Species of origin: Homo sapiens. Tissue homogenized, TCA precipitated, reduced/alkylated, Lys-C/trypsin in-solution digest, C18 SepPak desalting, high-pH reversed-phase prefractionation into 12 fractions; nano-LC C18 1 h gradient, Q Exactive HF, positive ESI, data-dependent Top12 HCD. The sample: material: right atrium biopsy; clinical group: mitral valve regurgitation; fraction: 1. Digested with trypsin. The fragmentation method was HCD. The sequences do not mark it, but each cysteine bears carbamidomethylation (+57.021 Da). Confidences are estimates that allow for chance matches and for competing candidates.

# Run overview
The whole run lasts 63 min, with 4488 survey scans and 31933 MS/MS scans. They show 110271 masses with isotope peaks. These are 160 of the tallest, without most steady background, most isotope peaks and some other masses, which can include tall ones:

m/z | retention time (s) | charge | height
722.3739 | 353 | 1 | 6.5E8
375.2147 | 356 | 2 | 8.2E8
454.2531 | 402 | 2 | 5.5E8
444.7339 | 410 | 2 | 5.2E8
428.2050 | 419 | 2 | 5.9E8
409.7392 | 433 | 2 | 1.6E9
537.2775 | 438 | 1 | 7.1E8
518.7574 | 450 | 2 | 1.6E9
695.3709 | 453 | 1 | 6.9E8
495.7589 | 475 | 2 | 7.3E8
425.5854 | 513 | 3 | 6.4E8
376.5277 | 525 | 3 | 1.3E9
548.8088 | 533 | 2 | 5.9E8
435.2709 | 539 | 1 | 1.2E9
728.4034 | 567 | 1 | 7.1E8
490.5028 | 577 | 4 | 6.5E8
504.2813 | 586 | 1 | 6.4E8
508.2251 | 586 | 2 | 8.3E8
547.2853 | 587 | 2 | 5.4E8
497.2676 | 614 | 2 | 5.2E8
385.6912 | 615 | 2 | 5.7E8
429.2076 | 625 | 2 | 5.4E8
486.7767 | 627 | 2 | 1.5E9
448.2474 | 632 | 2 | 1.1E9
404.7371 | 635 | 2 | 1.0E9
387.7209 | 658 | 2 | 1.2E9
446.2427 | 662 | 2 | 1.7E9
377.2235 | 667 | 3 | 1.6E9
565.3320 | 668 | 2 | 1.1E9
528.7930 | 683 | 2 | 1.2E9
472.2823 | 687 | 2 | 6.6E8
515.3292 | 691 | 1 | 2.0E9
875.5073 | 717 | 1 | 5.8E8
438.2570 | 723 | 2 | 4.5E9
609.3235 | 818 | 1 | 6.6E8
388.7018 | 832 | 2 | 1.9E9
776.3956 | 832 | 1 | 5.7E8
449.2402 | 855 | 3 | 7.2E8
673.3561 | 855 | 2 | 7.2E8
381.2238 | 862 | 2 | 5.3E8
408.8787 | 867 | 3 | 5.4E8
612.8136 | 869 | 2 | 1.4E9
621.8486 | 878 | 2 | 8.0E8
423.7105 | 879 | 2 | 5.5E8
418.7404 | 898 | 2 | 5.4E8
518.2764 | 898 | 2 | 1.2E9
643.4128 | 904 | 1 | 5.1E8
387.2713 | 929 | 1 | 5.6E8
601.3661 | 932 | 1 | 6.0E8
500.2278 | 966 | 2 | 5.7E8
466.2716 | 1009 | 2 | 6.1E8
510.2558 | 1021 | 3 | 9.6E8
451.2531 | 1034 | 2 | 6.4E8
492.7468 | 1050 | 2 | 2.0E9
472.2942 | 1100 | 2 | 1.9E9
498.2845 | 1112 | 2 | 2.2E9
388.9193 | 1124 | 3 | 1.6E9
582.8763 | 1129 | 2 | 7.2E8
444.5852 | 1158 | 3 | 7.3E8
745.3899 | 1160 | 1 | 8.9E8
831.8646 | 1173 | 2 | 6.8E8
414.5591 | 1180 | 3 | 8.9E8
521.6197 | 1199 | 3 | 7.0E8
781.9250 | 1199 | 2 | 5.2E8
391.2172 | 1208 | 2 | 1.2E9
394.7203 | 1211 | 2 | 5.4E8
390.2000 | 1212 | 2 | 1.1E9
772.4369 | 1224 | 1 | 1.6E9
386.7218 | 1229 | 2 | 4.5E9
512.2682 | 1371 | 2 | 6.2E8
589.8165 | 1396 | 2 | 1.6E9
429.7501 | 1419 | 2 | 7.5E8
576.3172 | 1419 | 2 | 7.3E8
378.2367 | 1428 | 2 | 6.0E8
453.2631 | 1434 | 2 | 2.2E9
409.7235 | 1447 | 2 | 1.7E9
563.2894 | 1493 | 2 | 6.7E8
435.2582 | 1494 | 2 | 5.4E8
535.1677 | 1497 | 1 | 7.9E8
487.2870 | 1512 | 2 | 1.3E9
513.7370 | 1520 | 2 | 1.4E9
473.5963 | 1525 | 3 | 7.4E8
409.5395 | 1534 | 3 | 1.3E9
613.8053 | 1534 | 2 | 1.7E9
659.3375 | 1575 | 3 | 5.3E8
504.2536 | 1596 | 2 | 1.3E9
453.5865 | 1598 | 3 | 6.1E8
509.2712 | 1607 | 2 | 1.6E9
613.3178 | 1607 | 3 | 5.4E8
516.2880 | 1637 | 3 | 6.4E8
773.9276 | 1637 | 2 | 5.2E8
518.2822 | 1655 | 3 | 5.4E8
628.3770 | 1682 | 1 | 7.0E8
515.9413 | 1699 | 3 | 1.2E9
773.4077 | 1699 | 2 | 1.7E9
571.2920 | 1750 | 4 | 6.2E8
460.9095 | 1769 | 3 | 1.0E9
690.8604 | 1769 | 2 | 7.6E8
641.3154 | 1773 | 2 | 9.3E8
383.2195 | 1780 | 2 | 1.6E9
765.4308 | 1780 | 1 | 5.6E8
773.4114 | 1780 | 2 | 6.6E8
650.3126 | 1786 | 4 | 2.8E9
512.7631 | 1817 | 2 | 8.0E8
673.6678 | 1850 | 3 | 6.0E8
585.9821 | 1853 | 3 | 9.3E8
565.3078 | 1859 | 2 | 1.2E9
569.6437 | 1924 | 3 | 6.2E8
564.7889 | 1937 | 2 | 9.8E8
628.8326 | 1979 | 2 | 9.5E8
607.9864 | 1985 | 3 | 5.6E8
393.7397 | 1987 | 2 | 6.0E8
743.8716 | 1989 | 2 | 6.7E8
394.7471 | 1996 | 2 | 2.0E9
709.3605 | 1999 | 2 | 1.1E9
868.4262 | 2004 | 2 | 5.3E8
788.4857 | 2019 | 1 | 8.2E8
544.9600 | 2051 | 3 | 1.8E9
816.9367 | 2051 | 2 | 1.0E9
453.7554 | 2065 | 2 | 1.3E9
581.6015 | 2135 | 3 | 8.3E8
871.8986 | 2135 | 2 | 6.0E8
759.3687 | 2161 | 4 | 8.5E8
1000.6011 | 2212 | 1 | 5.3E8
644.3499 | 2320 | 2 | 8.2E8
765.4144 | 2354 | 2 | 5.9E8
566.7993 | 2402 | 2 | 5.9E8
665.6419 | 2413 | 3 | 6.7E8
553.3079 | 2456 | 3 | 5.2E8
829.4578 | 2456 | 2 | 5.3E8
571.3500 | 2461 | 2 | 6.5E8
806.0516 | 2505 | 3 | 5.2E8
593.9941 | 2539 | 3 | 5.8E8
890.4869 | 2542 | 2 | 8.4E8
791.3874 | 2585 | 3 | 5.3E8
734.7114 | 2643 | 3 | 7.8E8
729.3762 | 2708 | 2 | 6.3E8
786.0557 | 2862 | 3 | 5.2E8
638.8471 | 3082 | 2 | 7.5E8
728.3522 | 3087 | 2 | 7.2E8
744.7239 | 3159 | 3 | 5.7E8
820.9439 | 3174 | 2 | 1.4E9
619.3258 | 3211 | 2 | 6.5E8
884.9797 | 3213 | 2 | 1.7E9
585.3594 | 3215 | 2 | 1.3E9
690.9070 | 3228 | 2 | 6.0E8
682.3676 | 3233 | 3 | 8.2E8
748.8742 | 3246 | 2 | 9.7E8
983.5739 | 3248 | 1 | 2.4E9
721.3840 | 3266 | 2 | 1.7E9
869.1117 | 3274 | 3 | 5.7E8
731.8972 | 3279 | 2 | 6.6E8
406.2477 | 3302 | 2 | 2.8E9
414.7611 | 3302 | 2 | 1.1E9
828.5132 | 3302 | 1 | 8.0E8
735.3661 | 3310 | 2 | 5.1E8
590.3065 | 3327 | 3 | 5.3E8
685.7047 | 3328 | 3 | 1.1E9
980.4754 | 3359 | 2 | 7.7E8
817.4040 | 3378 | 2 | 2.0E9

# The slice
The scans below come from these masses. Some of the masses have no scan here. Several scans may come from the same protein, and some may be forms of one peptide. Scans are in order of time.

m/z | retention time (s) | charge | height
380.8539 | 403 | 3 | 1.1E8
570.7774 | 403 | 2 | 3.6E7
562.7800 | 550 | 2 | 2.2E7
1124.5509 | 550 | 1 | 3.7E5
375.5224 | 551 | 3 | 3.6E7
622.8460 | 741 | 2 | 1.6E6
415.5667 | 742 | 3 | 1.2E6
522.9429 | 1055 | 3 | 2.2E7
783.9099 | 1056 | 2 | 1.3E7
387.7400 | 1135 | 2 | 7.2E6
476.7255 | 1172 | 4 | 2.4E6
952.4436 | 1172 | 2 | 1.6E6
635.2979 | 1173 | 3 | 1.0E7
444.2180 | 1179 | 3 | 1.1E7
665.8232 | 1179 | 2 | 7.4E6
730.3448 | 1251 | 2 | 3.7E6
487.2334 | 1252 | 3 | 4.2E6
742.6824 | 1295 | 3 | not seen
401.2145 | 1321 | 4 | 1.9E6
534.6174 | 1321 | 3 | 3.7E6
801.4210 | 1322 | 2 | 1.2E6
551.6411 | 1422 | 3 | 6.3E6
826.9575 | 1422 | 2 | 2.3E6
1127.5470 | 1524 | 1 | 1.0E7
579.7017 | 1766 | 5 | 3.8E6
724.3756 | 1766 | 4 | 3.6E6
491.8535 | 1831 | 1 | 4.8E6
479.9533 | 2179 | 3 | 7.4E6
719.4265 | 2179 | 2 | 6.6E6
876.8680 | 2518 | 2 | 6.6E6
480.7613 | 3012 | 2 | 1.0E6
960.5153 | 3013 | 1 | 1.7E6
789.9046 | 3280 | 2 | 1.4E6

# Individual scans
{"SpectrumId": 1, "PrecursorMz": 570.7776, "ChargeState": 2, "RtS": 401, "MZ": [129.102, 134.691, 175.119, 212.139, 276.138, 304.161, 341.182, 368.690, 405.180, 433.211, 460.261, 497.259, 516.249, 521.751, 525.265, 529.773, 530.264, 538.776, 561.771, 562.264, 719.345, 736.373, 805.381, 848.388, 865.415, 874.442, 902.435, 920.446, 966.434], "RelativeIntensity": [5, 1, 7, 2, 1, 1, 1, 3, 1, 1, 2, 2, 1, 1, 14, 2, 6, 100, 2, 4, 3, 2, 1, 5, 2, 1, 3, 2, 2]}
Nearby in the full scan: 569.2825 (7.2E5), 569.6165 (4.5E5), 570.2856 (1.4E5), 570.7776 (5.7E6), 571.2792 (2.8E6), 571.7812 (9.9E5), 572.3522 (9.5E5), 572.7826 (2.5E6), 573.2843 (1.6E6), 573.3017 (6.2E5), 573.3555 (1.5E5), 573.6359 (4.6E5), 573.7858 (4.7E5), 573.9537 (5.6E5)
Best candidate: M[Oxidation]KEFERER
Conf.: 99%
Lower-ranked matches: none
What each peak is: 175.119: y1; 212.139: b2-CH4SO; 276.138: b2; 304.161: y2; 341.182: b3-CH4SO; 368.690: y5++; 405.180: b3; 433.211: y6++; 460.261: y3; 497.259: y7++; 538.776: precursor-CH4SO++; 561.771: precursor-H2O++; 562.264: precursor-NH3++; 719.345: y5-NH3; 736.373: y5; 848.388: y6-NH3; 865.415: y6; 902.435: b7-CH4SO; 966.434: b7

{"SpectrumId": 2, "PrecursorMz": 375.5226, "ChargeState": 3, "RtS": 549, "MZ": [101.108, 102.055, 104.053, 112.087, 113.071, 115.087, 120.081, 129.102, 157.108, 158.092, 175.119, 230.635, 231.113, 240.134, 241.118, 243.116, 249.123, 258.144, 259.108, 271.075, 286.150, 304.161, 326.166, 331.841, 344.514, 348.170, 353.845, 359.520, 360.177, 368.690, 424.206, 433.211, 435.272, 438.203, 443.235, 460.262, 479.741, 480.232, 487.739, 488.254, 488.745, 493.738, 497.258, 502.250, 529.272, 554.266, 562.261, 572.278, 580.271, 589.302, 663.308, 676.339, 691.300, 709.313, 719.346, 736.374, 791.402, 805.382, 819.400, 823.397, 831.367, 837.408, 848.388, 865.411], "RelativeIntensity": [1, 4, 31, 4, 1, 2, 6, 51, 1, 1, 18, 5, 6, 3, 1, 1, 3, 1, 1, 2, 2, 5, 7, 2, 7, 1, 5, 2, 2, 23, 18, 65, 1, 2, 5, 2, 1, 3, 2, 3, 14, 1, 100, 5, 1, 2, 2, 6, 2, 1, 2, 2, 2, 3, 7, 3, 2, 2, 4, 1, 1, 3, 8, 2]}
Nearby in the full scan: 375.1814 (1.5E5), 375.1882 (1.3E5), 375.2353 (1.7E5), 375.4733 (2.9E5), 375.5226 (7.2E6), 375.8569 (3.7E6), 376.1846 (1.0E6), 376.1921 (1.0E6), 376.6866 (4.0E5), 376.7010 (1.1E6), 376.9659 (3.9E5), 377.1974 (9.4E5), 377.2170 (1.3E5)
Compared with scan 1, this peptide measures about 15.99 Da lighter. Recurring here: scan 1's y1, y2, y3, y5, y5++, y6, y6++ and y7++.
Best candidate: MKEFERER
Conf.: 99%
Lower-ranked matches: none
What each peak is: 101.108: imm(K); 102.055: imm(E); 104.053: imm(M); 112.087: imm(R-NH3); 120.081: imm(F); 157.108: y1-H2O; 158.092: y1-NH3; 175.119: y1; 230.635: y3++; 240.134: KE-H2O internal; 243.116: b2-NH3; 258.144: KE internal; 286.150: y2-H2O; 304.161: y2; 331.841: y7+++; 360.177: y5-NH3++; 368.690: y5++; 424.206: y6-H2O++; 433.211: y6++; 443.235: y3-NH3; 460.262: y3; 488.254: y7-H2O++; 488.745: y7-NH3++; 497.258: y7++; 562.261: EFER internal; 572.278: y4-NH3; 589.302: y4; 719.346: y5-NH3; 736.374: y5; 848.388: y6-NH3; 865.411: y6

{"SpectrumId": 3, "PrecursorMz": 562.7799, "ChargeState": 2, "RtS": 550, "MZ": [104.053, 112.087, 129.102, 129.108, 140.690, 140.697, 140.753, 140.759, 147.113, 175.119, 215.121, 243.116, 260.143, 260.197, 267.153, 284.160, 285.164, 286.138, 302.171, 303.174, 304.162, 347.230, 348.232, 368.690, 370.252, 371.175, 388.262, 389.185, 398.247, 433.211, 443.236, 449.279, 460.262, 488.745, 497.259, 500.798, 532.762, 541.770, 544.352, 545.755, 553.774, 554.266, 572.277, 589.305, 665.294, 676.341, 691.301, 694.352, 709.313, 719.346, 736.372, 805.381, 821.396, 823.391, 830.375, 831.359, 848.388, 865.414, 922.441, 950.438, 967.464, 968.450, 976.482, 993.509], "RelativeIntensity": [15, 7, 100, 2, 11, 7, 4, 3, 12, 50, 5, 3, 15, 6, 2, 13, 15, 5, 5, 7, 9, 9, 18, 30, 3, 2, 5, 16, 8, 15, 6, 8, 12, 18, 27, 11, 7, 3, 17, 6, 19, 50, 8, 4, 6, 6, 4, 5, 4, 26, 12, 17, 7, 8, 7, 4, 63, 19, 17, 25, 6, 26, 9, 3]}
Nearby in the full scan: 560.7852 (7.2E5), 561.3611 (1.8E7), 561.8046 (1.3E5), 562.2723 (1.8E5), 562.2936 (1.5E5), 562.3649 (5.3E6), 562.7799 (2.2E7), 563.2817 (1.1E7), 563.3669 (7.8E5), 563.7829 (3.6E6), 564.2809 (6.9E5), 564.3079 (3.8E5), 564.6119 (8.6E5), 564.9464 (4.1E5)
Same neutral mass as scan 2, at another charge and at about the same time. Shared peaks include scan 2's y2, y3, y4, y5, y5++, y6, y6++ and y7++.
Best candidate: MKEFERER
Conf.: 99%
Lower-ranked matches: none
What each peak is: 104.053: imm(M); 112.087: imm(R-NH3); 175.119: y1; 243.116: b2-NH3; 260.143: b2; 304.162: y2; 368.690: y5++; 371.175: b3-H2O; 389.185: b3; 433.211: y6++; 443.236: y3-NH3; 460.262: y3; 488.745: y7-NH3++; 497.259: y7++; 553.774: precursor-H2O++; 554.266: precursor-NH3++; 572.277: y4-NH3; 589.305: y4; 665.294: b5; 719.346: y5-NH3; 736.372: y5; 821.396: b6; 848.388: y6-NH3; 865.414: y6; 922.441: a7; 950.438: b7; 976.482: y7-NH3; 993.509: y7

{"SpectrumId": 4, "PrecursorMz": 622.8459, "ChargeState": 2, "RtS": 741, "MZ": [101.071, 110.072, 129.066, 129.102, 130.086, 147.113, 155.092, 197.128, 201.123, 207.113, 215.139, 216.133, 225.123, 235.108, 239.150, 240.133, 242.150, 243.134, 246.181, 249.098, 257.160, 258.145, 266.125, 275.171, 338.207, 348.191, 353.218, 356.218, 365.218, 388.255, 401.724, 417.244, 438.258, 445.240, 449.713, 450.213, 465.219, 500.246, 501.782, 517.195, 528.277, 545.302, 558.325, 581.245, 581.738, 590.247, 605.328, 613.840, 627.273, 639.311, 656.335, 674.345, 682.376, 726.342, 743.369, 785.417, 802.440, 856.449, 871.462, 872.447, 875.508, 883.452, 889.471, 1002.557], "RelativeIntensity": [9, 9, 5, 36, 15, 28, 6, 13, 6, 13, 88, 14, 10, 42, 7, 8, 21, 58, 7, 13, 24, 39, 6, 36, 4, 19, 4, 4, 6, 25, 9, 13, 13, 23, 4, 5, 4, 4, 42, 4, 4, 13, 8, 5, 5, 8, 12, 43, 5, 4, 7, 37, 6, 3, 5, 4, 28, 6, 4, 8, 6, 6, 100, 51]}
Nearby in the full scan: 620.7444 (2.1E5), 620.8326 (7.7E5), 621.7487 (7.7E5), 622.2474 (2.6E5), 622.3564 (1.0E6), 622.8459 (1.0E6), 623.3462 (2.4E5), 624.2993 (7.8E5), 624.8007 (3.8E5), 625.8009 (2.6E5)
Best candidate: EIISKEQGNVK
Conf.: 99%
Lower-ranked matches: none
What each peak is: 101.071: imm(Q); 129.102: y1-H2O; 130.086: y1-NH3; 147.113: y1; 201.123: IS internal; 215.139: a2; 216.133: SK internal; 225.123: b2-H2O; 240.133: KE-H2O internal; 243.134: b2; 246.181: y2; 258.145: KE internal; 338.207: b3-H2O; 356.218: b3; 401.724: y7++; 417.244: y4; 445.240: y8++; 501.782: y9++; 528.277: y5-NH3; 545.302: y5; 558.325: y10++; 613.840: precursor-H2O++; 656.335: y6-H2O; 674.345: y6; 682.376: b6-H2O; 785.417: y7-NH3; 802.440: y7; 871.462: y8-H2O; 872.447: y8-NH3; 889.471: y8; 1002.557: y9

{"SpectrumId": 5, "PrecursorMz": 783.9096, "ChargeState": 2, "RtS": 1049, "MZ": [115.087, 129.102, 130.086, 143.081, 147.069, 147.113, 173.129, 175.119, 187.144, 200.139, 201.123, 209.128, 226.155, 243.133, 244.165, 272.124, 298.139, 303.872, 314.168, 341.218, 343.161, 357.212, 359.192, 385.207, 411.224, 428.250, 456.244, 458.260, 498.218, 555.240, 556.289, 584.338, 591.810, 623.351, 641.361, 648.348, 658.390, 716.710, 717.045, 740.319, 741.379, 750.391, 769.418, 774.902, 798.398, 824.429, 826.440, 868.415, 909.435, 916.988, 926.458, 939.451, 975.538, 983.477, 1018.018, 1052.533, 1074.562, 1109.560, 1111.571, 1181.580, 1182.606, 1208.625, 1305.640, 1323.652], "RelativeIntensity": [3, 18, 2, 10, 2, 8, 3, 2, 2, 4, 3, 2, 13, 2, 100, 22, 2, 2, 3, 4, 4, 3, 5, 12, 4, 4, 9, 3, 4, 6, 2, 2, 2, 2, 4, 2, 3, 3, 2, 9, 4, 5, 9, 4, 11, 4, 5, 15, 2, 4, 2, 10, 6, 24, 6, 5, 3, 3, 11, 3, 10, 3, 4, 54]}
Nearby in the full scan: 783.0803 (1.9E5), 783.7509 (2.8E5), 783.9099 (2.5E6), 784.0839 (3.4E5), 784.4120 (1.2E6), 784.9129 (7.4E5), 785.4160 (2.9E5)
Best candidate: AAELAKGQGPGEVDPK
Conf.: 99%
Lower-ranked matches: none
What each peak is: 115.087: a2; 129.102: y1-H2O; 130.086: y1-NH3; 143.081: b2; 147.113: y1; 200.139: AK internal; 226.155: y2-H2O; 243.133: EL internal; 244.165: y2; 272.124: b3; 314.168: AEL internal; 357.212: a4; 359.192: y3; 385.207: b4; 428.250: a5; 456.244: b5; 458.260: y4; 498.218: PGEVD internal; 556.289: y11++; 584.338: b6; 591.810: y12++; 623.351: b7-H2O; 641.361: b7; 648.348: y13++; 741.379: y7; 769.418: b8; 774.902: precursor-H2O++; 798.398: y8; 826.440: b9; 909.435: y9-NH3; 926.458: y9; 983.477: y10; 1109.560: b12; 1111.571: y11; 1182.606: y12; 1208.625: b13; 1305.640: b14-H2O; 1323.652: b14

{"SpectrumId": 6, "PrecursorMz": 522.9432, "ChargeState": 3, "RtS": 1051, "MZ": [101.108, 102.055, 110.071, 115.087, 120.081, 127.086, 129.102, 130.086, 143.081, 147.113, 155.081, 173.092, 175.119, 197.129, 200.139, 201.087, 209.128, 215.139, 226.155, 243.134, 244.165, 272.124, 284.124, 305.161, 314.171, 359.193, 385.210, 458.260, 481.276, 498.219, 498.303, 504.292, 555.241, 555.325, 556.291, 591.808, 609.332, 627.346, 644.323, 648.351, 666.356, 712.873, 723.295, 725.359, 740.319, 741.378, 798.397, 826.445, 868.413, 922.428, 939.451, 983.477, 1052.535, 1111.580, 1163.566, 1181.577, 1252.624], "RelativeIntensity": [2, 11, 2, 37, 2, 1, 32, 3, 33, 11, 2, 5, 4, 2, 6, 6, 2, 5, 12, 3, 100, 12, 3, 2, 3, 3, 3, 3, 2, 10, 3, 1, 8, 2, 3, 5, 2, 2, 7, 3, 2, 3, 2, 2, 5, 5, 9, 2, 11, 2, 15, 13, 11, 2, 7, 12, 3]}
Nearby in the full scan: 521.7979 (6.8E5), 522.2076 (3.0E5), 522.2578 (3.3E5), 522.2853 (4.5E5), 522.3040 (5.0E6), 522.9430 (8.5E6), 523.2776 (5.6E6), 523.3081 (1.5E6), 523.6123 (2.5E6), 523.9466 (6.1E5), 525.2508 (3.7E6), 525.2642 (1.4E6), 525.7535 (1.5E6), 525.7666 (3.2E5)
The same neutral mass as scan 5, in a different charge state and at about the same time. Recurring here: that scan's y4, y7, y8, y10, y11, y11++, y12++ and y13++.
Best candidate: AAELAKGQGPGEVDPK
Conf.: 99%
Lower-ranked matches: none
What each peak is: 101.108: imm(K); 102.055: imm(E); 115.087: a2; 127.086: GP-CO internal; 129.102: y1-H2O; 130.086: y1-NH3; 143.081: b2; 147.113: y1; 155.081: GP internal; 173.092: AE-CO internal; 200.139: AK internal; 201.087: AE internal; 215.139: EL-CO internal; 226.155: y2-H2O; 243.134: EL internal; 244.165: y2; 272.124: b3; 284.124: PGE internal; 314.171: AEL internal; 359.193: y3; 385.210: b4; 458.260: y4; 498.219: PGEVD internal; 556.291: y11++; 591.808: y12++; 644.323: y6; 648.351: y13++; 712.873: y14++; 741.378: y7; 798.397: y8; 826.445: b9; 983.477: y10; 1111.580: y11

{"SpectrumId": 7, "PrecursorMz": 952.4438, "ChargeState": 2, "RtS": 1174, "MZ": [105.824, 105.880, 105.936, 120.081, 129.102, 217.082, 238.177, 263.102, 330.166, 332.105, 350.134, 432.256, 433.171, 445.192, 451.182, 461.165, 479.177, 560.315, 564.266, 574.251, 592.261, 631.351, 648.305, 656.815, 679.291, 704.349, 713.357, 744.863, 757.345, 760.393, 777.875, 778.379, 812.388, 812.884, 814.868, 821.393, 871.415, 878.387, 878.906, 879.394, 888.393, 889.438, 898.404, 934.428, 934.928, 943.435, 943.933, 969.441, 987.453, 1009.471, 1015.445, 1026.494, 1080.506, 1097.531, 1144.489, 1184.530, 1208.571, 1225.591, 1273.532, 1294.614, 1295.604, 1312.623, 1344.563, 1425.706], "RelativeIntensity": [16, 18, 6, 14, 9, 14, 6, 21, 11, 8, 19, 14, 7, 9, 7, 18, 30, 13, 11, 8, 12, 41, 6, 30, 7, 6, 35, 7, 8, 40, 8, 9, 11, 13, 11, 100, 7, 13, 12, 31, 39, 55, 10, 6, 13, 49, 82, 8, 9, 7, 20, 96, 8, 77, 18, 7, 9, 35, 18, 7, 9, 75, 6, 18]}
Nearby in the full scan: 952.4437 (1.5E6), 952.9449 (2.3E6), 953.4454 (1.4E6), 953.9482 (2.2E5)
Best candidate: FDSELSQAHEEAQREK
Conf.: 99%
Lower-ranked matches: none
What each peak is: 120.081: imm(F); 129.102: y1-H2O; 217.082: SE internal; 263.102: b2; 330.166: SEL internal; 332.105: DSE internal; 350.134: b3; 432.256: y3; 445.192: DSEL internal; 451.182: a4; 461.165: b4-H2O; 479.177: b4; 560.315: y4; 564.266: a5; 574.251: b5-H2O; 592.261: b5; 631.351: y5; 648.305: y11-NH3++; 656.815: y11++; 679.291: b6; 704.349: y12-H2O++; 713.357: y12++; 760.393: y6; 777.875: y13++; 778.379: y13++ iso1; 812.388: y14-H2O++; 812.884: y14-NH3++; 814.868: b14++; 821.393: y14++; 878.387: b8; 878.906: y15++; 879.394: b15++; 889.438: y7; 943.435: precursor-H2O++; 943.933: precursor-NH3++; 987.453: a9; 1009.471: y8-NH3; 1015.445: b9; 1026.494: y8; 1080.506: y9-NH3; 1097.531: y9; 1144.489: b10; 1208.571: y10-NH3; 1225.591: y10; 1273.532: b11; 1294.614: y11-H2O; 1295.604: y11-NH3; 1312.623: y11; 1344.563: b12; 1425.706: y12

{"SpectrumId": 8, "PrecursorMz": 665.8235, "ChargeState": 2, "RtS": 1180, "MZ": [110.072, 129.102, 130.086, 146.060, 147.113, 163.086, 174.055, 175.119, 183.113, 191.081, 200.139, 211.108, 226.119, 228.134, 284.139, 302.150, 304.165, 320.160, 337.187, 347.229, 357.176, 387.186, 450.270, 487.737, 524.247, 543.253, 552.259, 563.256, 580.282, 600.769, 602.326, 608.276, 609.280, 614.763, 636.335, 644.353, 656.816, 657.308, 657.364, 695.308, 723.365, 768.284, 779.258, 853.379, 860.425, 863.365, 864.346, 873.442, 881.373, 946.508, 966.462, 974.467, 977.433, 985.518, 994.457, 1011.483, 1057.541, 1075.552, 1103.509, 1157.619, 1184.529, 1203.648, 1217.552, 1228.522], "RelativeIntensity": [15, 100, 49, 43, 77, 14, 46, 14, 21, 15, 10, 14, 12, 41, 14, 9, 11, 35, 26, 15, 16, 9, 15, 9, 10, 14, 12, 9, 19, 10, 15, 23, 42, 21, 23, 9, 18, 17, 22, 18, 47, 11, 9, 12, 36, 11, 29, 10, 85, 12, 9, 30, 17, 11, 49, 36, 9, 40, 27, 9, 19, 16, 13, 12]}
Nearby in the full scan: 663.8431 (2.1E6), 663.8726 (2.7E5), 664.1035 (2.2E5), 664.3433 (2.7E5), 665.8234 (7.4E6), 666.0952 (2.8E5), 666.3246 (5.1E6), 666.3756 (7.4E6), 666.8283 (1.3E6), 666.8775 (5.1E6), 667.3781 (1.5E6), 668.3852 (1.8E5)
Best candidate: LNENHSGELW[Trp->Kynurenin]K
Conf.: 90%
Lower-ranked matches: none
What each peak is: 110.072: imm(H); 129.102: y1-H2O; 130.086: y1-NH3; 147.113: y1; 200.139: a2; 211.108: b2-NH3; 228.134: b2; 304.165: LW[Trp->Kynurenin] internal; 320.160: y2-NH3; 337.187: y2; 357.176: b3; 387.186: SGEL internal; 450.270: y3; 487.737: y8++; 543.253: y9-H2O++; 552.259: y9++; 580.282: a5; 600.769: y10-NH3++; 608.276: b5; 609.280: y10++; 636.335: y5; 656.816: precursor-H2O++; 657.308: precursor-NH3++; 695.308: b6; 723.365: y6; 853.379: a8; 860.425: y7; 863.365: b8-H2O; 864.346: b8-NH3; 881.373: b8; 966.462: a9; 974.467: y8; 977.433: b9-NH3; 994.457: b9; 1103.509: y9; 1184.529: b10; 1217.552: y10

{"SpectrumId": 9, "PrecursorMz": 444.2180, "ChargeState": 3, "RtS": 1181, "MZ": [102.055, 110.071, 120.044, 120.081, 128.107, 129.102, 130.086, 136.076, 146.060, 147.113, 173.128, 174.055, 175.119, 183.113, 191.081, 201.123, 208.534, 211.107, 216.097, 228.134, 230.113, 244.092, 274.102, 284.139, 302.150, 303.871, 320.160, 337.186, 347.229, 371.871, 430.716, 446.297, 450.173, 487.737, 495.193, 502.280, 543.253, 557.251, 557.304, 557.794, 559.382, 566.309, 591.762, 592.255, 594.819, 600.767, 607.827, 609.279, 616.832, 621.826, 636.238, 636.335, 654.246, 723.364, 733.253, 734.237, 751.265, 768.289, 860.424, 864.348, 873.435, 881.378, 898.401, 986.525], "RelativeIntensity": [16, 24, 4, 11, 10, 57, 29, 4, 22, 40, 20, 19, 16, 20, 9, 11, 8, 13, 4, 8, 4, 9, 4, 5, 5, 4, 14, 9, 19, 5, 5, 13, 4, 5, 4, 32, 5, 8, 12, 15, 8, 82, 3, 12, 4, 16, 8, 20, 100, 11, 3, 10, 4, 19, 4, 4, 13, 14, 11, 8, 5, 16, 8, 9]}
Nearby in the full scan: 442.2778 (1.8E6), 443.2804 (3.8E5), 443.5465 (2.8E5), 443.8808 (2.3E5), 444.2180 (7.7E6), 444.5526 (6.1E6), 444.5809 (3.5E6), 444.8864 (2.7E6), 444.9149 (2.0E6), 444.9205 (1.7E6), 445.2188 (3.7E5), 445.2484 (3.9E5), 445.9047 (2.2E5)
Same neutral mass as scan 8, at another charge and at about the same time. Recurring here: scan 8's b8, y1, y2, y5, y6, y7, y8++ and y10++.
Best candidate: LNENHSGELW[Trp->Kynurenin]K
Conf.: 90%
Lower-ranked matches: none
What each peak is: 102.055: imm(E); 110.071: imm(H); 129.102: y1-H2O; 130.086: y1-NH3; 147.113: y1; 211.107: b2-NH3; 228.134: b2; 274.102: SGE internal; 320.160: y2-NH3; 337.186: y2; 430.716: y7++; 487.737: y8++; 495.193: NENH internal; 543.253: y9-H2O++; 600.767: y10-NH3++; 609.279: y10++; 636.335: y5; 723.364: y6; 860.424: y7; 864.348: b8-NH3; 881.378: b8

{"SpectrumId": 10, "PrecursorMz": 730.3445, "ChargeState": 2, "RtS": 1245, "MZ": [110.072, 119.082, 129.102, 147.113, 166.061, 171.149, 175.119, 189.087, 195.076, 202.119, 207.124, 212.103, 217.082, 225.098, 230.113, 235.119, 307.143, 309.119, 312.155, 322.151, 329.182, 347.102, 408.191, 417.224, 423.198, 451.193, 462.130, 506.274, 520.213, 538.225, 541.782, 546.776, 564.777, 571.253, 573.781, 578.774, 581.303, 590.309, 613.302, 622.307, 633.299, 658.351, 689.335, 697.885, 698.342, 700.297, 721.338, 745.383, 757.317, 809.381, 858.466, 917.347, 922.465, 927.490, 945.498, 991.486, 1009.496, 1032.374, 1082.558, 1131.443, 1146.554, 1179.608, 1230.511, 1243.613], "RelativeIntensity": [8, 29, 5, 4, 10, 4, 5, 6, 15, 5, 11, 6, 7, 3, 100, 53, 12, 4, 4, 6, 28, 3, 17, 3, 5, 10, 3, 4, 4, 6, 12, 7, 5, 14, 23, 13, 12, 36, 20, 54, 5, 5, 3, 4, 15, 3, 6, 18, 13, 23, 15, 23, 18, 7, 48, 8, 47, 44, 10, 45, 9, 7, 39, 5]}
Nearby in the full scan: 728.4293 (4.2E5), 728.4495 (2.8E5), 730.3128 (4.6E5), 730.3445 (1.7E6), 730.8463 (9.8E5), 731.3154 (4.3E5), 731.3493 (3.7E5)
Best candidate: SEPHSLSSEALM[Oxidation]R
Conf.: 99%
Lower-ranked matches: none
What each peak is: 110.072: imm(H); 175.119: y1; 189.087: a2; 217.082: b2; 322.151: y2; 417.224: y3-H2O; 423.198: a4; 451.193: b4; 506.274: y4; 520.213: b5-H2O; 538.225: b5; 541.782: y10-CH4SO++; 564.777: y10-H2O++; 573.781: y10++; 590.309: y11-CH4SO++; 613.302: y11-H2O++; 622.307: y11++; 633.299: b6-H2O; 658.351: y6-CH4SO; 698.342: precursor-CH4SO++; 721.338: precursor-H2O++; 745.383: y7-CH4SO; 809.381: y7; 858.466: y8-CH4SO; 922.465: y8; 945.498: y9-CH4SO; 991.486: y9-H2O; 1009.496: y9; 1082.558: y10-CH4SO; 1146.554: y10; 1179.608: y11-CH4SO; 1243.613: y11
Likely co-fragmented peptide: TQVVDCGEYTCK/2 at m/z 730.31, with 147.113: y1; 230.113: b2; 307.143: y2; 329.182: b3; 408.191: y3; 571.253: y4; 700.297: y5; 757.317: y6; 917.347: y7; 1032.374: y8; 1131.443: y9; 1230.511: y10

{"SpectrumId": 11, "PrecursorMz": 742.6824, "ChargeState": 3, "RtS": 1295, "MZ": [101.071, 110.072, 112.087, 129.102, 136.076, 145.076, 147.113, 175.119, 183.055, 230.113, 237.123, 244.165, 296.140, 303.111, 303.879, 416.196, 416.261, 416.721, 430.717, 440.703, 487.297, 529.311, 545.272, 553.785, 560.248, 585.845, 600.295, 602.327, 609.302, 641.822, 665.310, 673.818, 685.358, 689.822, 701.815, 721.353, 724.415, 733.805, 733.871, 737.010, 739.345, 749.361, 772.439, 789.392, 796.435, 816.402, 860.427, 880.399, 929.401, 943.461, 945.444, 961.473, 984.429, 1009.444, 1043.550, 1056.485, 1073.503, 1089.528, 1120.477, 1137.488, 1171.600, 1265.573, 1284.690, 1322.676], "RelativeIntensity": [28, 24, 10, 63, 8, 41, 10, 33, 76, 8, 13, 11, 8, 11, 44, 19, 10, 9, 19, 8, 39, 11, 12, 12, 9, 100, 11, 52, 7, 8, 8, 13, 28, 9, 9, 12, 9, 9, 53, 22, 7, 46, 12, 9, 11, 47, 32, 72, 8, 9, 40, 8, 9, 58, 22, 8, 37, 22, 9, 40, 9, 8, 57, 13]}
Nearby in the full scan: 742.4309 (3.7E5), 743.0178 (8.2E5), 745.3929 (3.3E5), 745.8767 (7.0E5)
Best candidate: KEREM[Oxidation]VATQQEMM[Oxidation]DAQLR
Conf.: 98%
Lower-ranked matches: none
What each peak is: 101.071: imm(Q); 112.087: imm(R-NH3); 175.119: y1; 416.261: y3; 430.717: b7++; 440.703: y7++; 487.297: y4; 545.272: b9++; 560.248: y9-H2O++; 600.295: b10-H2O++; 602.327: y5; 609.302: b10++; 665.310: b11-NH3++; 673.818: b11++; 685.358: y6-CH4SO; 721.353: precursor-CH4SO+++; 737.010: precursor-NH3+++; 739.345: b12++; 749.361: y6; 789.392: b6; 796.435: b7-CH4SO; 816.402: y7-CH4SO; 860.427: b7; 880.399: y7; 943.461: b8-H2O; 945.444: y8-CH4SO; 961.473: b8; 1009.444: y8; 1073.503: y9-CH4SO; 1089.528: b9; 1120.477: y9-NH3; 1137.488: y9; 1265.573: y10

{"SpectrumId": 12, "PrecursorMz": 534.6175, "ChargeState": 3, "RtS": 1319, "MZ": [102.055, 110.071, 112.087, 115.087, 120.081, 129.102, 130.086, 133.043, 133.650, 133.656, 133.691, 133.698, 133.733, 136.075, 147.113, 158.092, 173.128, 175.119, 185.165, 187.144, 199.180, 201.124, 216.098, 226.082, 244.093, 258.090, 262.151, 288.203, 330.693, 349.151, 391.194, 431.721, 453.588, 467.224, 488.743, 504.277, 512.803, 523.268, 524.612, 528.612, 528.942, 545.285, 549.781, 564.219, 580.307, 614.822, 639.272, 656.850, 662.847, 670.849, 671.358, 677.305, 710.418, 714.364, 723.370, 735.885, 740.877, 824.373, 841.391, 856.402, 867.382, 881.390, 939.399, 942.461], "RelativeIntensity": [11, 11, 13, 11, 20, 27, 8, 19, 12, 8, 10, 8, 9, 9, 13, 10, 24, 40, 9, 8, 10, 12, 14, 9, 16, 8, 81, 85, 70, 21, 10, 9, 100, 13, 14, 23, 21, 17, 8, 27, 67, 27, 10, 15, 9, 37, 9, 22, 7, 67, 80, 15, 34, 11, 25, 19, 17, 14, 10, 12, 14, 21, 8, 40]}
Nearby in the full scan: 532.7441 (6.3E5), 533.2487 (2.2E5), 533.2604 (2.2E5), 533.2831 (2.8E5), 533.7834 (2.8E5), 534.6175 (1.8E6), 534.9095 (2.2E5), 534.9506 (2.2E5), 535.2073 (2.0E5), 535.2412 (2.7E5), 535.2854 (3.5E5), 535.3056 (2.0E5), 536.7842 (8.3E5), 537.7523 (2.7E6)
Best candidate: NELRLNSDRLESR
Conf.: 99%
Lower-ranked matches: none
What each peak is: 102.055: imm(E); 112.087: imm(R-NH3); 158.092: y1-NH3; 175.119: y1; 216.098: a2; 226.082: b2-H2O; 244.093: b2; 262.151: y2; 330.693: y5++; 391.194: y3; 431.721: y7++; 453.588: y11+++; 488.743: y8++; 504.277: y4; 528.612: precursor-H2O+++; 528.942: precursor-NH3+++; 545.285: y9++; 549.781: b9++; 614.822: y10-NH3++; 670.849: b11++; 671.358: y11-NH3++; 714.364: b12++; 735.885: y12-NH3++; 942.461: b8

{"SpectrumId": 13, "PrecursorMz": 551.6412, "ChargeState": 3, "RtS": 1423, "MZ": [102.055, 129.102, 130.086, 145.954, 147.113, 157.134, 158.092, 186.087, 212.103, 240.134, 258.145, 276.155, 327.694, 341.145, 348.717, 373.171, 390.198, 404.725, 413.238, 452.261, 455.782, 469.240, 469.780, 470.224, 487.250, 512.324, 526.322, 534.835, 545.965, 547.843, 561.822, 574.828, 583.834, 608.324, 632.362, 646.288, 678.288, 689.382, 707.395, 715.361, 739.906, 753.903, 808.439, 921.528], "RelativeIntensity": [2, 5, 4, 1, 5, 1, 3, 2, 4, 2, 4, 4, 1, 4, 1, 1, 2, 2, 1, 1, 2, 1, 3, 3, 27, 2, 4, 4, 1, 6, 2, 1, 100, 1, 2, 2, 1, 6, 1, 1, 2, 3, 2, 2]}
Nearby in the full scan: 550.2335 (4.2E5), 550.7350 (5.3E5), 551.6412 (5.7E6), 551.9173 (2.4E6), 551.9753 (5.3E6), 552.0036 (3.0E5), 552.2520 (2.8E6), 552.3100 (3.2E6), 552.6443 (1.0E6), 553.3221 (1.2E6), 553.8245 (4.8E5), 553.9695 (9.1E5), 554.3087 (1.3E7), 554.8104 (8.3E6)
Best candidate: SRRPQVTLLDPNEK
Conf.: 99%
Lower-ranked matches: none
What each peak is: 102.055: imm(E); 129.102: y1-H2O; 130.086: y1-NH3; 147.113: y1; 212.103: PN internal; 258.145: y2-H2O; 276.155: y2; 341.145: PNE internal; 373.171: y3-NH3; 390.198: y3; 404.725: b7-NH3++; 413.238: b7++; 469.240: y4-H2O; 469.780: b8++; 470.224: y4-NH3; 487.250: y4; 526.322: b9++; 545.965: precursor-NH3+++; 574.828: b10-H2O++; 583.834: b10++; 608.324: b5-NH3; 632.362: b11++; 689.382: b12++; 707.395: b6-NH3; 715.361: y6; 753.903: b13++; 808.439: b7-NH3; 921.528: b8-NH3

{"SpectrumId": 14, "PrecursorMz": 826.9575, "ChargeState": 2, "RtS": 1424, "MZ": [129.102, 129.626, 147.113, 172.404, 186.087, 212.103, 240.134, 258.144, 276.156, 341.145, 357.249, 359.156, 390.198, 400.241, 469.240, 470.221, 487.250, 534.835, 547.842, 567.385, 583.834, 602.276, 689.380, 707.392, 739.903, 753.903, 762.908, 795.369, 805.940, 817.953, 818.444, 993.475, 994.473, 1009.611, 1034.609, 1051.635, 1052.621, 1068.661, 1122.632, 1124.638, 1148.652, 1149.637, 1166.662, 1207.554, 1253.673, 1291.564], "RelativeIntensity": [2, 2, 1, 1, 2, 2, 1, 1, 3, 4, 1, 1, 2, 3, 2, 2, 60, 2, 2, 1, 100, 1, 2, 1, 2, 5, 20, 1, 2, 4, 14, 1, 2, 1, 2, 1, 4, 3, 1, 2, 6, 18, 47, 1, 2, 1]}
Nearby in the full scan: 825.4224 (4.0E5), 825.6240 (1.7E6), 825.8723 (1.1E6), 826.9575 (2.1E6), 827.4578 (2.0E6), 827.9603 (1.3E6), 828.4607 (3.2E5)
The same neutral mass as scan 13, in a different charge state and at about the same time. The peaks in common include scan 13's b10++, b12++, b13++, y1, y2, y3 and y4.
Best candidate: SRRPQVTLLDPNEK
Conf.: 90%
Lower-ranked matches: none
What each peak is: 129.102: y1-H2O; 147.113: y1; 212.103: PN internal; 258.144: y2-H2O; 276.156: y2; 341.145: PNE internal; 390.198: y3; 400.241: b3; 469.240: y4-H2O; 470.221: y4-NH3; 487.250: y4; 583.834: b10++; 602.276: y5; 689.380: b12++; 707.392: b6-NH3; 753.903: b13++; 817.953: precursor-H2O++; 818.444: precursor-NH3++; 1034.609: b9-NH3; 1051.635: b9; 1148.652: b10-H2O; 1149.637: b10-NH3; 1166.662: b10; 1253.673: y11

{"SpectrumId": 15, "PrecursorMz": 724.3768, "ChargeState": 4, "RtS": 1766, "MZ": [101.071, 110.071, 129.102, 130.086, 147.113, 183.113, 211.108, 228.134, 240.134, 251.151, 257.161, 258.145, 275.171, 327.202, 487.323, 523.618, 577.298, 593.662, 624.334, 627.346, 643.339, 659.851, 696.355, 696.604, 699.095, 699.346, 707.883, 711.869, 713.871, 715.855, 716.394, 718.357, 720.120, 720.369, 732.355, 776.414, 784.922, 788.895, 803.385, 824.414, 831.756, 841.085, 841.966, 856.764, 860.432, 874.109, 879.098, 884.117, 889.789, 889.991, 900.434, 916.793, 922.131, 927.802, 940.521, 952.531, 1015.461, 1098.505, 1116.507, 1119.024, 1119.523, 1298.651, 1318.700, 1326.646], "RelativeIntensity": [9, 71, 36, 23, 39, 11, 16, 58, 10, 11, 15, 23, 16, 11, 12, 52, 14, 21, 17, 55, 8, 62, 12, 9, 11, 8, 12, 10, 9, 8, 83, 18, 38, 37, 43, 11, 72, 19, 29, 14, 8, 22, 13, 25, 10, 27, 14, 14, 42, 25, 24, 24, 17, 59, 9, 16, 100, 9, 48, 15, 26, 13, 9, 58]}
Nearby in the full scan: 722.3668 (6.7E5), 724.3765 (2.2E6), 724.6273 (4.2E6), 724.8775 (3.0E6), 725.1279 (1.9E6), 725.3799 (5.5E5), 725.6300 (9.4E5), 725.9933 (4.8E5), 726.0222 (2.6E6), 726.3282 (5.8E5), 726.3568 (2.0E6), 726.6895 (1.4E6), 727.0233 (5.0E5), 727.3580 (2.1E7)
Best candidate: INVMNRGDDTPLHLAASHGHRDIVQK
Conf.: 99%
Lower-ranked matches: none
What each peak is: 101.071: imm(Q); 110.071: imm(H); 129.102: y1-H2O; 130.086: y1-NH3; 147.113: y1; 211.108: b2-NH3; 228.134: b2; 251.151: LH internal; 257.161: y2-H2O; 258.145: y2-NH3; 275.171: y2; 327.202: b3; 487.323: y4; 523.618: y14+++; 593.662: y16+++; 624.334: y11++; 627.346: y17+++; 659.851: y12++; 707.883: y13-NH3++; 716.394: y13++; 720.120: precursor-NH3++++; 720.369: precursor-NH3++++ iso1; 732.355: b13++; 776.414: y14-NH3++; 784.922: y14++; 788.895: b14++; 803.385: b22+++; 824.414: b15++; 841.085: b23+++; 856.764: y23+++; 874.109: b24+++; 889.789: y24+++; 889.991: y16++; 900.434: b8; 916.793: b25+++; 927.802: y25+++; 940.521: y17++; 952.531: y8; 1015.461: b9; 1098.505: b10-H2O; 1116.507: b10; 1298.651: a12; 1318.700: y12; 1326.646: b12

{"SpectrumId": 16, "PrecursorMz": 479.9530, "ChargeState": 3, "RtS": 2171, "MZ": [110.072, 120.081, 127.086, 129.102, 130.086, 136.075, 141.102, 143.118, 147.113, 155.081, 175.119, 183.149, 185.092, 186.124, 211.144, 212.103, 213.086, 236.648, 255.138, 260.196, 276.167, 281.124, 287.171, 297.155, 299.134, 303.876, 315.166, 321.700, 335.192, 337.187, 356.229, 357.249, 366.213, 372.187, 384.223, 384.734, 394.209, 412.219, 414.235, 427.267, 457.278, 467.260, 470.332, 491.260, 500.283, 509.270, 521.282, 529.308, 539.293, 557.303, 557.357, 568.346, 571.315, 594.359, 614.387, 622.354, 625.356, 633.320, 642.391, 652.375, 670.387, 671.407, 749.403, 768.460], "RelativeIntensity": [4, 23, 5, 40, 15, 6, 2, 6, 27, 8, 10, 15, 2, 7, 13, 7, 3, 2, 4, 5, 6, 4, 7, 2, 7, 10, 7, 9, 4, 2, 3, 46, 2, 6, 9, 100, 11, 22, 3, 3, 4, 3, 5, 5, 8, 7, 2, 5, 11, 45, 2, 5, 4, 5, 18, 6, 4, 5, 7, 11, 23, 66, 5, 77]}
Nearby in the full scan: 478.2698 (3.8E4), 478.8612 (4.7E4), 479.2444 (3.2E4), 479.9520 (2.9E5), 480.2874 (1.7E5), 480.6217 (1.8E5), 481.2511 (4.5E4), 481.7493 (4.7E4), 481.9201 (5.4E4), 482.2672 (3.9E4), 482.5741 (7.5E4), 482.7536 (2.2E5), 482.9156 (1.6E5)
Best candidate: GKASGVGLPGGSLPIK
Conf.: 99%
Lower-ranked matches: none
What each peak is: 120.081: b3-H2O++; 127.086: PG-CO internal; 129.102: y1-H2O; 130.086: y1-NH3; 147.113: y1; 155.081: PG internal; 183.149: LP-CO internal; 186.124: b2; 211.144: LP internal; 212.103: PGG internal; 260.196: y2; 287.171: KAS internal; 299.134: PGGS internal; 315.166: ASGV internal; 357.249: y3; 384.223: b9++; 384.734: y8++; 412.219: PGGSL internal; 470.332: y4; 500.283: b6; 509.270: PGGSLP internal; 529.308: a7; 539.293: b7-H2O; 557.303: b7; 614.387: y6; 642.391: a8; 652.375: b8-H2O; 670.387: b8; 671.407: y7; 768.460: y8

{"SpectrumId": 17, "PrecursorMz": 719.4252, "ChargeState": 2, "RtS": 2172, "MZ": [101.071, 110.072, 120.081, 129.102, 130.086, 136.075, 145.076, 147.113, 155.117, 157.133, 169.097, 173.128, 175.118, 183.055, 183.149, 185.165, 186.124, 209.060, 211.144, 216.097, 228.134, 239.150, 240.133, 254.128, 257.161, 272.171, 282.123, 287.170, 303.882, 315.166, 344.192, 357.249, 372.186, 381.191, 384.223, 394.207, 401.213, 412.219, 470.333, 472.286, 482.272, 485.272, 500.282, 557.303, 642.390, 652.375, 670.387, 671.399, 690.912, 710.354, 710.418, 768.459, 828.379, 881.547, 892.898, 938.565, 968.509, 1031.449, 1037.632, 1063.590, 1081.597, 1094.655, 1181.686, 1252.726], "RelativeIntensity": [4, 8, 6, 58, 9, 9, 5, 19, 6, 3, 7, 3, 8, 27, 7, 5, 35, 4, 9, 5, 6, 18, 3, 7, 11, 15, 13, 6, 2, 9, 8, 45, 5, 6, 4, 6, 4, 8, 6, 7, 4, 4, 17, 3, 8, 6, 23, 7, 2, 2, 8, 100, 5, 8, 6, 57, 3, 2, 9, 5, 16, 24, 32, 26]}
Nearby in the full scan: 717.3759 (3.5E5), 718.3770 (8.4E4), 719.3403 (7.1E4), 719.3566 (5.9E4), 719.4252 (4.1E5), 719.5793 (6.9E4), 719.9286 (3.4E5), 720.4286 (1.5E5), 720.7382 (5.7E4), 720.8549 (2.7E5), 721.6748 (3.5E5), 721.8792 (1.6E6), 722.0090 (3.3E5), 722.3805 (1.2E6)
Same neutral mass as scan 16, in a different charge state and at about the same time. Shared peaks include scan 16's b6, b7, b8, b9++, y1, y3, y4 and y8.
Best candidate: GKASGVGLPGGSLPIK
Conf.: 99%
Lower-ranked matches: none
What each peak is: 129.102: y1-H2O; 130.086: y1-NH3; 147.113: y1; 169.097: b2-NH3; 183.149: LP-CO internal; 186.124: b2; 211.144: LP internal; 216.097: ASG internal; 239.150: b3-H2O; 240.133: b3-NH3; 257.161: b3; 287.170: KAS internal; 315.166: ASGV internal; 344.192: b4; 357.249: y3; 384.223: b9++; 401.213: b5; 412.219: PGGSL internal; 470.333: y4; 472.286: a6; 482.272: b6-H2O; 500.282: b6; 557.303: b7; 642.390: a8; 652.375: b8-H2O; 670.387: b8; 690.912: y15++; 710.418: precursor-H2O++; 768.459: y8; 881.547: y9; 938.565: y10; 968.509: b12; 1037.632: y11; 1063.590: b13-H2O; 1081.597: b13; 1094.655: y12; 1181.686: y13; 1252.726: y14

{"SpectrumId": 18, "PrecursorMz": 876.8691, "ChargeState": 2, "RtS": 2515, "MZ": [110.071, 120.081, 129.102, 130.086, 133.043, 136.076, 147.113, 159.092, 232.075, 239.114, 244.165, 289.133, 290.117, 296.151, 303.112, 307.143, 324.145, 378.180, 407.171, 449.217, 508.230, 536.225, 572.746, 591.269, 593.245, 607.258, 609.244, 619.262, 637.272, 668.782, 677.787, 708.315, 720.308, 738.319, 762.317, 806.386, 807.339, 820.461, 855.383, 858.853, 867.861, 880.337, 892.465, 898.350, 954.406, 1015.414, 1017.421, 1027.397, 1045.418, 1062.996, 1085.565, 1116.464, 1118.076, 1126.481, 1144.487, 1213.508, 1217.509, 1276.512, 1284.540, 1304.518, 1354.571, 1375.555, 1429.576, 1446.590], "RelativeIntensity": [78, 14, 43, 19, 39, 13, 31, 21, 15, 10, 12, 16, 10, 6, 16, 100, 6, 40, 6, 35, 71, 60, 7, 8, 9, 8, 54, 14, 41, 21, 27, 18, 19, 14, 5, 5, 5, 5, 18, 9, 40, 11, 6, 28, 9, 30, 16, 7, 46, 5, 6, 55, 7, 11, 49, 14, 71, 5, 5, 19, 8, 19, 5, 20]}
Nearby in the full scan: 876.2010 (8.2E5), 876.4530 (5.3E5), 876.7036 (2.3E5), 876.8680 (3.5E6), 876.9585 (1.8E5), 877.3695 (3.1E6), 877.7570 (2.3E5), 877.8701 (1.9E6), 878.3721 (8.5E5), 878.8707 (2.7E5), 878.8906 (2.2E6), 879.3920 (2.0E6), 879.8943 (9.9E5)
Best candidate: [Gln->pyro-Glu]-QTWHTTCFVCAACK
Conf.: 99%
Lower-ranked matches: none
What each peak is: 110.071: imm(H); 120.081: imm(F); 129.102: y1-H2O; 130.086: y1-NH3; 133.043: imm(C(cam)); 147.113: y1; 159.092: imm(W); 232.075: CA internal; 239.114: HT internal; 289.133: y2-H2O; 290.117: y2-NH3; 296.151: WH-CO internal; 303.112: CAA internal; 307.143: y2; 324.145: WH internal; 378.180: y3; 407.171: CFV internal; 449.217: y4; 508.230: a4; 536.225: b4; 572.746: b9++; 609.244: y5; 619.262: b5-H2O; 637.272: b5; 668.782: y11-H2O++; 677.787: y11++; 708.315: y6; 720.308: b6-H2O; 738.319: b6; 762.317: y12-NH3++; 855.383: y7; 867.861: precursor-H2O++; 880.337: b7-H2O; 898.350: b7; 1015.414: y8; 1017.421: a8; 1045.418: b8; 1116.464: y9; 1126.481: b9-H2O; 1144.487: b9; 1217.509: y10; 1304.518: b10; 1354.571: y11; 1375.555: b11; 1429.576: b12-NH3; 1446.590: b12

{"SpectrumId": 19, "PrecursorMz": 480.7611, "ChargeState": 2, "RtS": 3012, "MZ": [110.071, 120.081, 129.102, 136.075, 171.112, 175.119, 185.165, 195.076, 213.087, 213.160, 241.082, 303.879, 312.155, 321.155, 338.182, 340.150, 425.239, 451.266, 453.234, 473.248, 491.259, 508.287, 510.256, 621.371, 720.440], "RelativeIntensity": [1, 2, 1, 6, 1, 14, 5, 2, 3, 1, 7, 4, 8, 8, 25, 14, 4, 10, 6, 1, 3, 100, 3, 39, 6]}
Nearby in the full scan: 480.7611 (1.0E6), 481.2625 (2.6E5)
Best candidate: [Gln->pyro-Glu]-QEVLGLYR
Conf.: 99%
Lower-ranked matches: none
What each peak is: 136.075: imm(Y); 171.112: LG internal; 175.119: y1; 185.165: VL-CO internal; 213.087: a2; 213.160: VL internal; 241.082: b2; 312.155: a3; 321.155: y2-NH3; 338.182: y2; 340.150: b3; 425.239: a4; 451.266: y3; 453.234: b4; 491.259: y4-NH3; 508.287: y4; 510.256: b5; 621.371: y5; 720.440: y6

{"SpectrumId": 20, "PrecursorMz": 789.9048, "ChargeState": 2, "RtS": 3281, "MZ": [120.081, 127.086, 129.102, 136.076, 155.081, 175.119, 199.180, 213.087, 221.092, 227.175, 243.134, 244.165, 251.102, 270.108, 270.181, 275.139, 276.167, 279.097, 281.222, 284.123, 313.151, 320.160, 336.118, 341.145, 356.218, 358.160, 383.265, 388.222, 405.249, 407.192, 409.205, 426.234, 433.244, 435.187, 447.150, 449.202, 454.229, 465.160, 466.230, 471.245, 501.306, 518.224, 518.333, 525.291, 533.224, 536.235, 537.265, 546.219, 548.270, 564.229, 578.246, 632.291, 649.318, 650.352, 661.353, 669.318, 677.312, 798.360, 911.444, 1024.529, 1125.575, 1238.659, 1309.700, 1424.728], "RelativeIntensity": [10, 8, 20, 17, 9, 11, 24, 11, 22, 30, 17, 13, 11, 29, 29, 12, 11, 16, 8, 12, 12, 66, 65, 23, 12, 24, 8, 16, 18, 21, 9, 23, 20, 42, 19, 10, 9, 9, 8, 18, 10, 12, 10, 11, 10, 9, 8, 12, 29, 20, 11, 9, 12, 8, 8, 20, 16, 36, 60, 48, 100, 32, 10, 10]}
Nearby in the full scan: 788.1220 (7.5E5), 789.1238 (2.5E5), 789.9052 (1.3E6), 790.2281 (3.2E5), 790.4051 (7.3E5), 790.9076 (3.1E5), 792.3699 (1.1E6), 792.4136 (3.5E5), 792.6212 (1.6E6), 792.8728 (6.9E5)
Best candidate: GPDALTLLEYTETR
Conf.: 99%
Lower-ranked matches: none
What each peak is: 127.086: a2; 136.076: imm(Y); 155.081: b2; 175.119: y1; 270.108: b3; 276.167: y2; 284.123: PDA internal; 313.151: a4; 341.145: b4; 356.218: LLE internal; 426.234: a5; 454.229: b5; 537.265: b6-H2O; 650.352: b7-H2O; 669.318: y5; 798.360: y6; 911.444: y7; 1024.529: y8; 1125.575: y9; 1238.659: y10; 1309.700: y11; 1424.728: y12

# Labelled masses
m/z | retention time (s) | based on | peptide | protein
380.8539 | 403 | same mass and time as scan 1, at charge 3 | M[Oxidation]KEFERER | NDUFB7
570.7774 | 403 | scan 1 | M[Oxidation]KEFERER | NDUFB7
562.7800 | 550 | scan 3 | MKEFERER | NDUFB7
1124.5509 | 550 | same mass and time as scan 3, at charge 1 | MKEFERER | NDUFB7
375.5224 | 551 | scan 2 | MKEFERER | NDUFB7
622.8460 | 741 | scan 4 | EIISKEQGNVK | FARSB
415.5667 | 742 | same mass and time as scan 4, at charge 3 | EIISKEQGNVK | FARSB
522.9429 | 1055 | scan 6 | AAELAKGQGPGEVDPK | NDUFB7
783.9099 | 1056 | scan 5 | AAELAKGQGPGEVDPK | NDUFB7
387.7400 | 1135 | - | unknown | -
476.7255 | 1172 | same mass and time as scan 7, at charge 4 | FDSELSQAHEEAQREK | MYO18A
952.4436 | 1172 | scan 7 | FDSELSQAHEEAQREK | MYO18A
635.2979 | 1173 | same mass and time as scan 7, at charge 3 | FDSELSQAHEEAQREK | MYO18A
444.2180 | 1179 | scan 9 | LNENHSGELW[Trp->Kynurenin]K | ILK
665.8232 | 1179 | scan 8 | LNENHSGELW[Trp->Kynurenin]K | ILK
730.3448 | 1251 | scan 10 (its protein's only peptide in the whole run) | SEPHSLSSEALM[Oxidation]R | DIABLO (rests on one peptide)
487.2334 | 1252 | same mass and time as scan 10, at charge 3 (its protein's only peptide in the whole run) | SEPHSLSSEALM[Oxidation]R | DIABLO (rests on one peptide)
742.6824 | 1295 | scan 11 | KEREM[Oxidation]VATQQEMM[Oxidation]DAQLR | NDUFB7
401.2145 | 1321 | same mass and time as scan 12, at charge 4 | NELRLNSDRLESR | MYO18A
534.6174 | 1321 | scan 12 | NELRLNSDRLESR | MYO18A
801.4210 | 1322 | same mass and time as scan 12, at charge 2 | NELRLNSDRLESR | MYO18A
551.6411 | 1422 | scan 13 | SRRPQVTLLDPNEK | CYB5R1
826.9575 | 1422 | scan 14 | SRRPQVTLLDPNEK | CYB5R1
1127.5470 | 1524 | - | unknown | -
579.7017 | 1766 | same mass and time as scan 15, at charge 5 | INVMNRGDDTPLHLAASHGHRDIVQK | ILK
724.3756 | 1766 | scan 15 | INVMNRGDDTPLHLAASHGHRDIVQK | ILK
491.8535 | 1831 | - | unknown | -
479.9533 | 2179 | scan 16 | GKASGVGLPGGSLPIK | LDB3
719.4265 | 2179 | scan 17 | GKASGVGLPGGSLPIK | LDB3
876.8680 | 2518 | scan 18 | [Gln->pyro-Glu]-QTWHTTCFVCAACK | LDB3
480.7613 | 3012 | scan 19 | [Gln->pyro-Glu]-QEVLGLYR | LYRM1
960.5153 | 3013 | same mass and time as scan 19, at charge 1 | [Gln->pyro-Glu]-QEVLGLYR | LYRM1
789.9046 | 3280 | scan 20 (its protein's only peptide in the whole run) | GPDALTLLEYTETR | CDK5RAP3 (rests on one peptide)

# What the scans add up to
- Scans 1, 2, 3, 5, 6 and 11: 3 peptides of NADH dehydrogenase [ubiquinone] 1 beta subcomplex subunit 7 (NDUFB7, P17568). These scans cover residues 35-52, 99-106 and 119-134 of its 137 residues.
- Scans 7 and 12: 2 peptides of Unconventional myosin-XVIIIa (MYO18A, Q92614). These scans cover residues 1278-1290 and 1463-1478 of its 2054 residues.
- Scans 8, 9 and 15: 2 peptides of Scaffold protein ILK (ILK, Q13418). These scans cover residues 60-85 and 199-209 of its 452 residues.
- Scans 16, 17 and 18: 2 peptides of LIM domain-binding protein 3 (LDB3, O75112). These scans cover residues 220-235 and 627-640 of its 727 residues.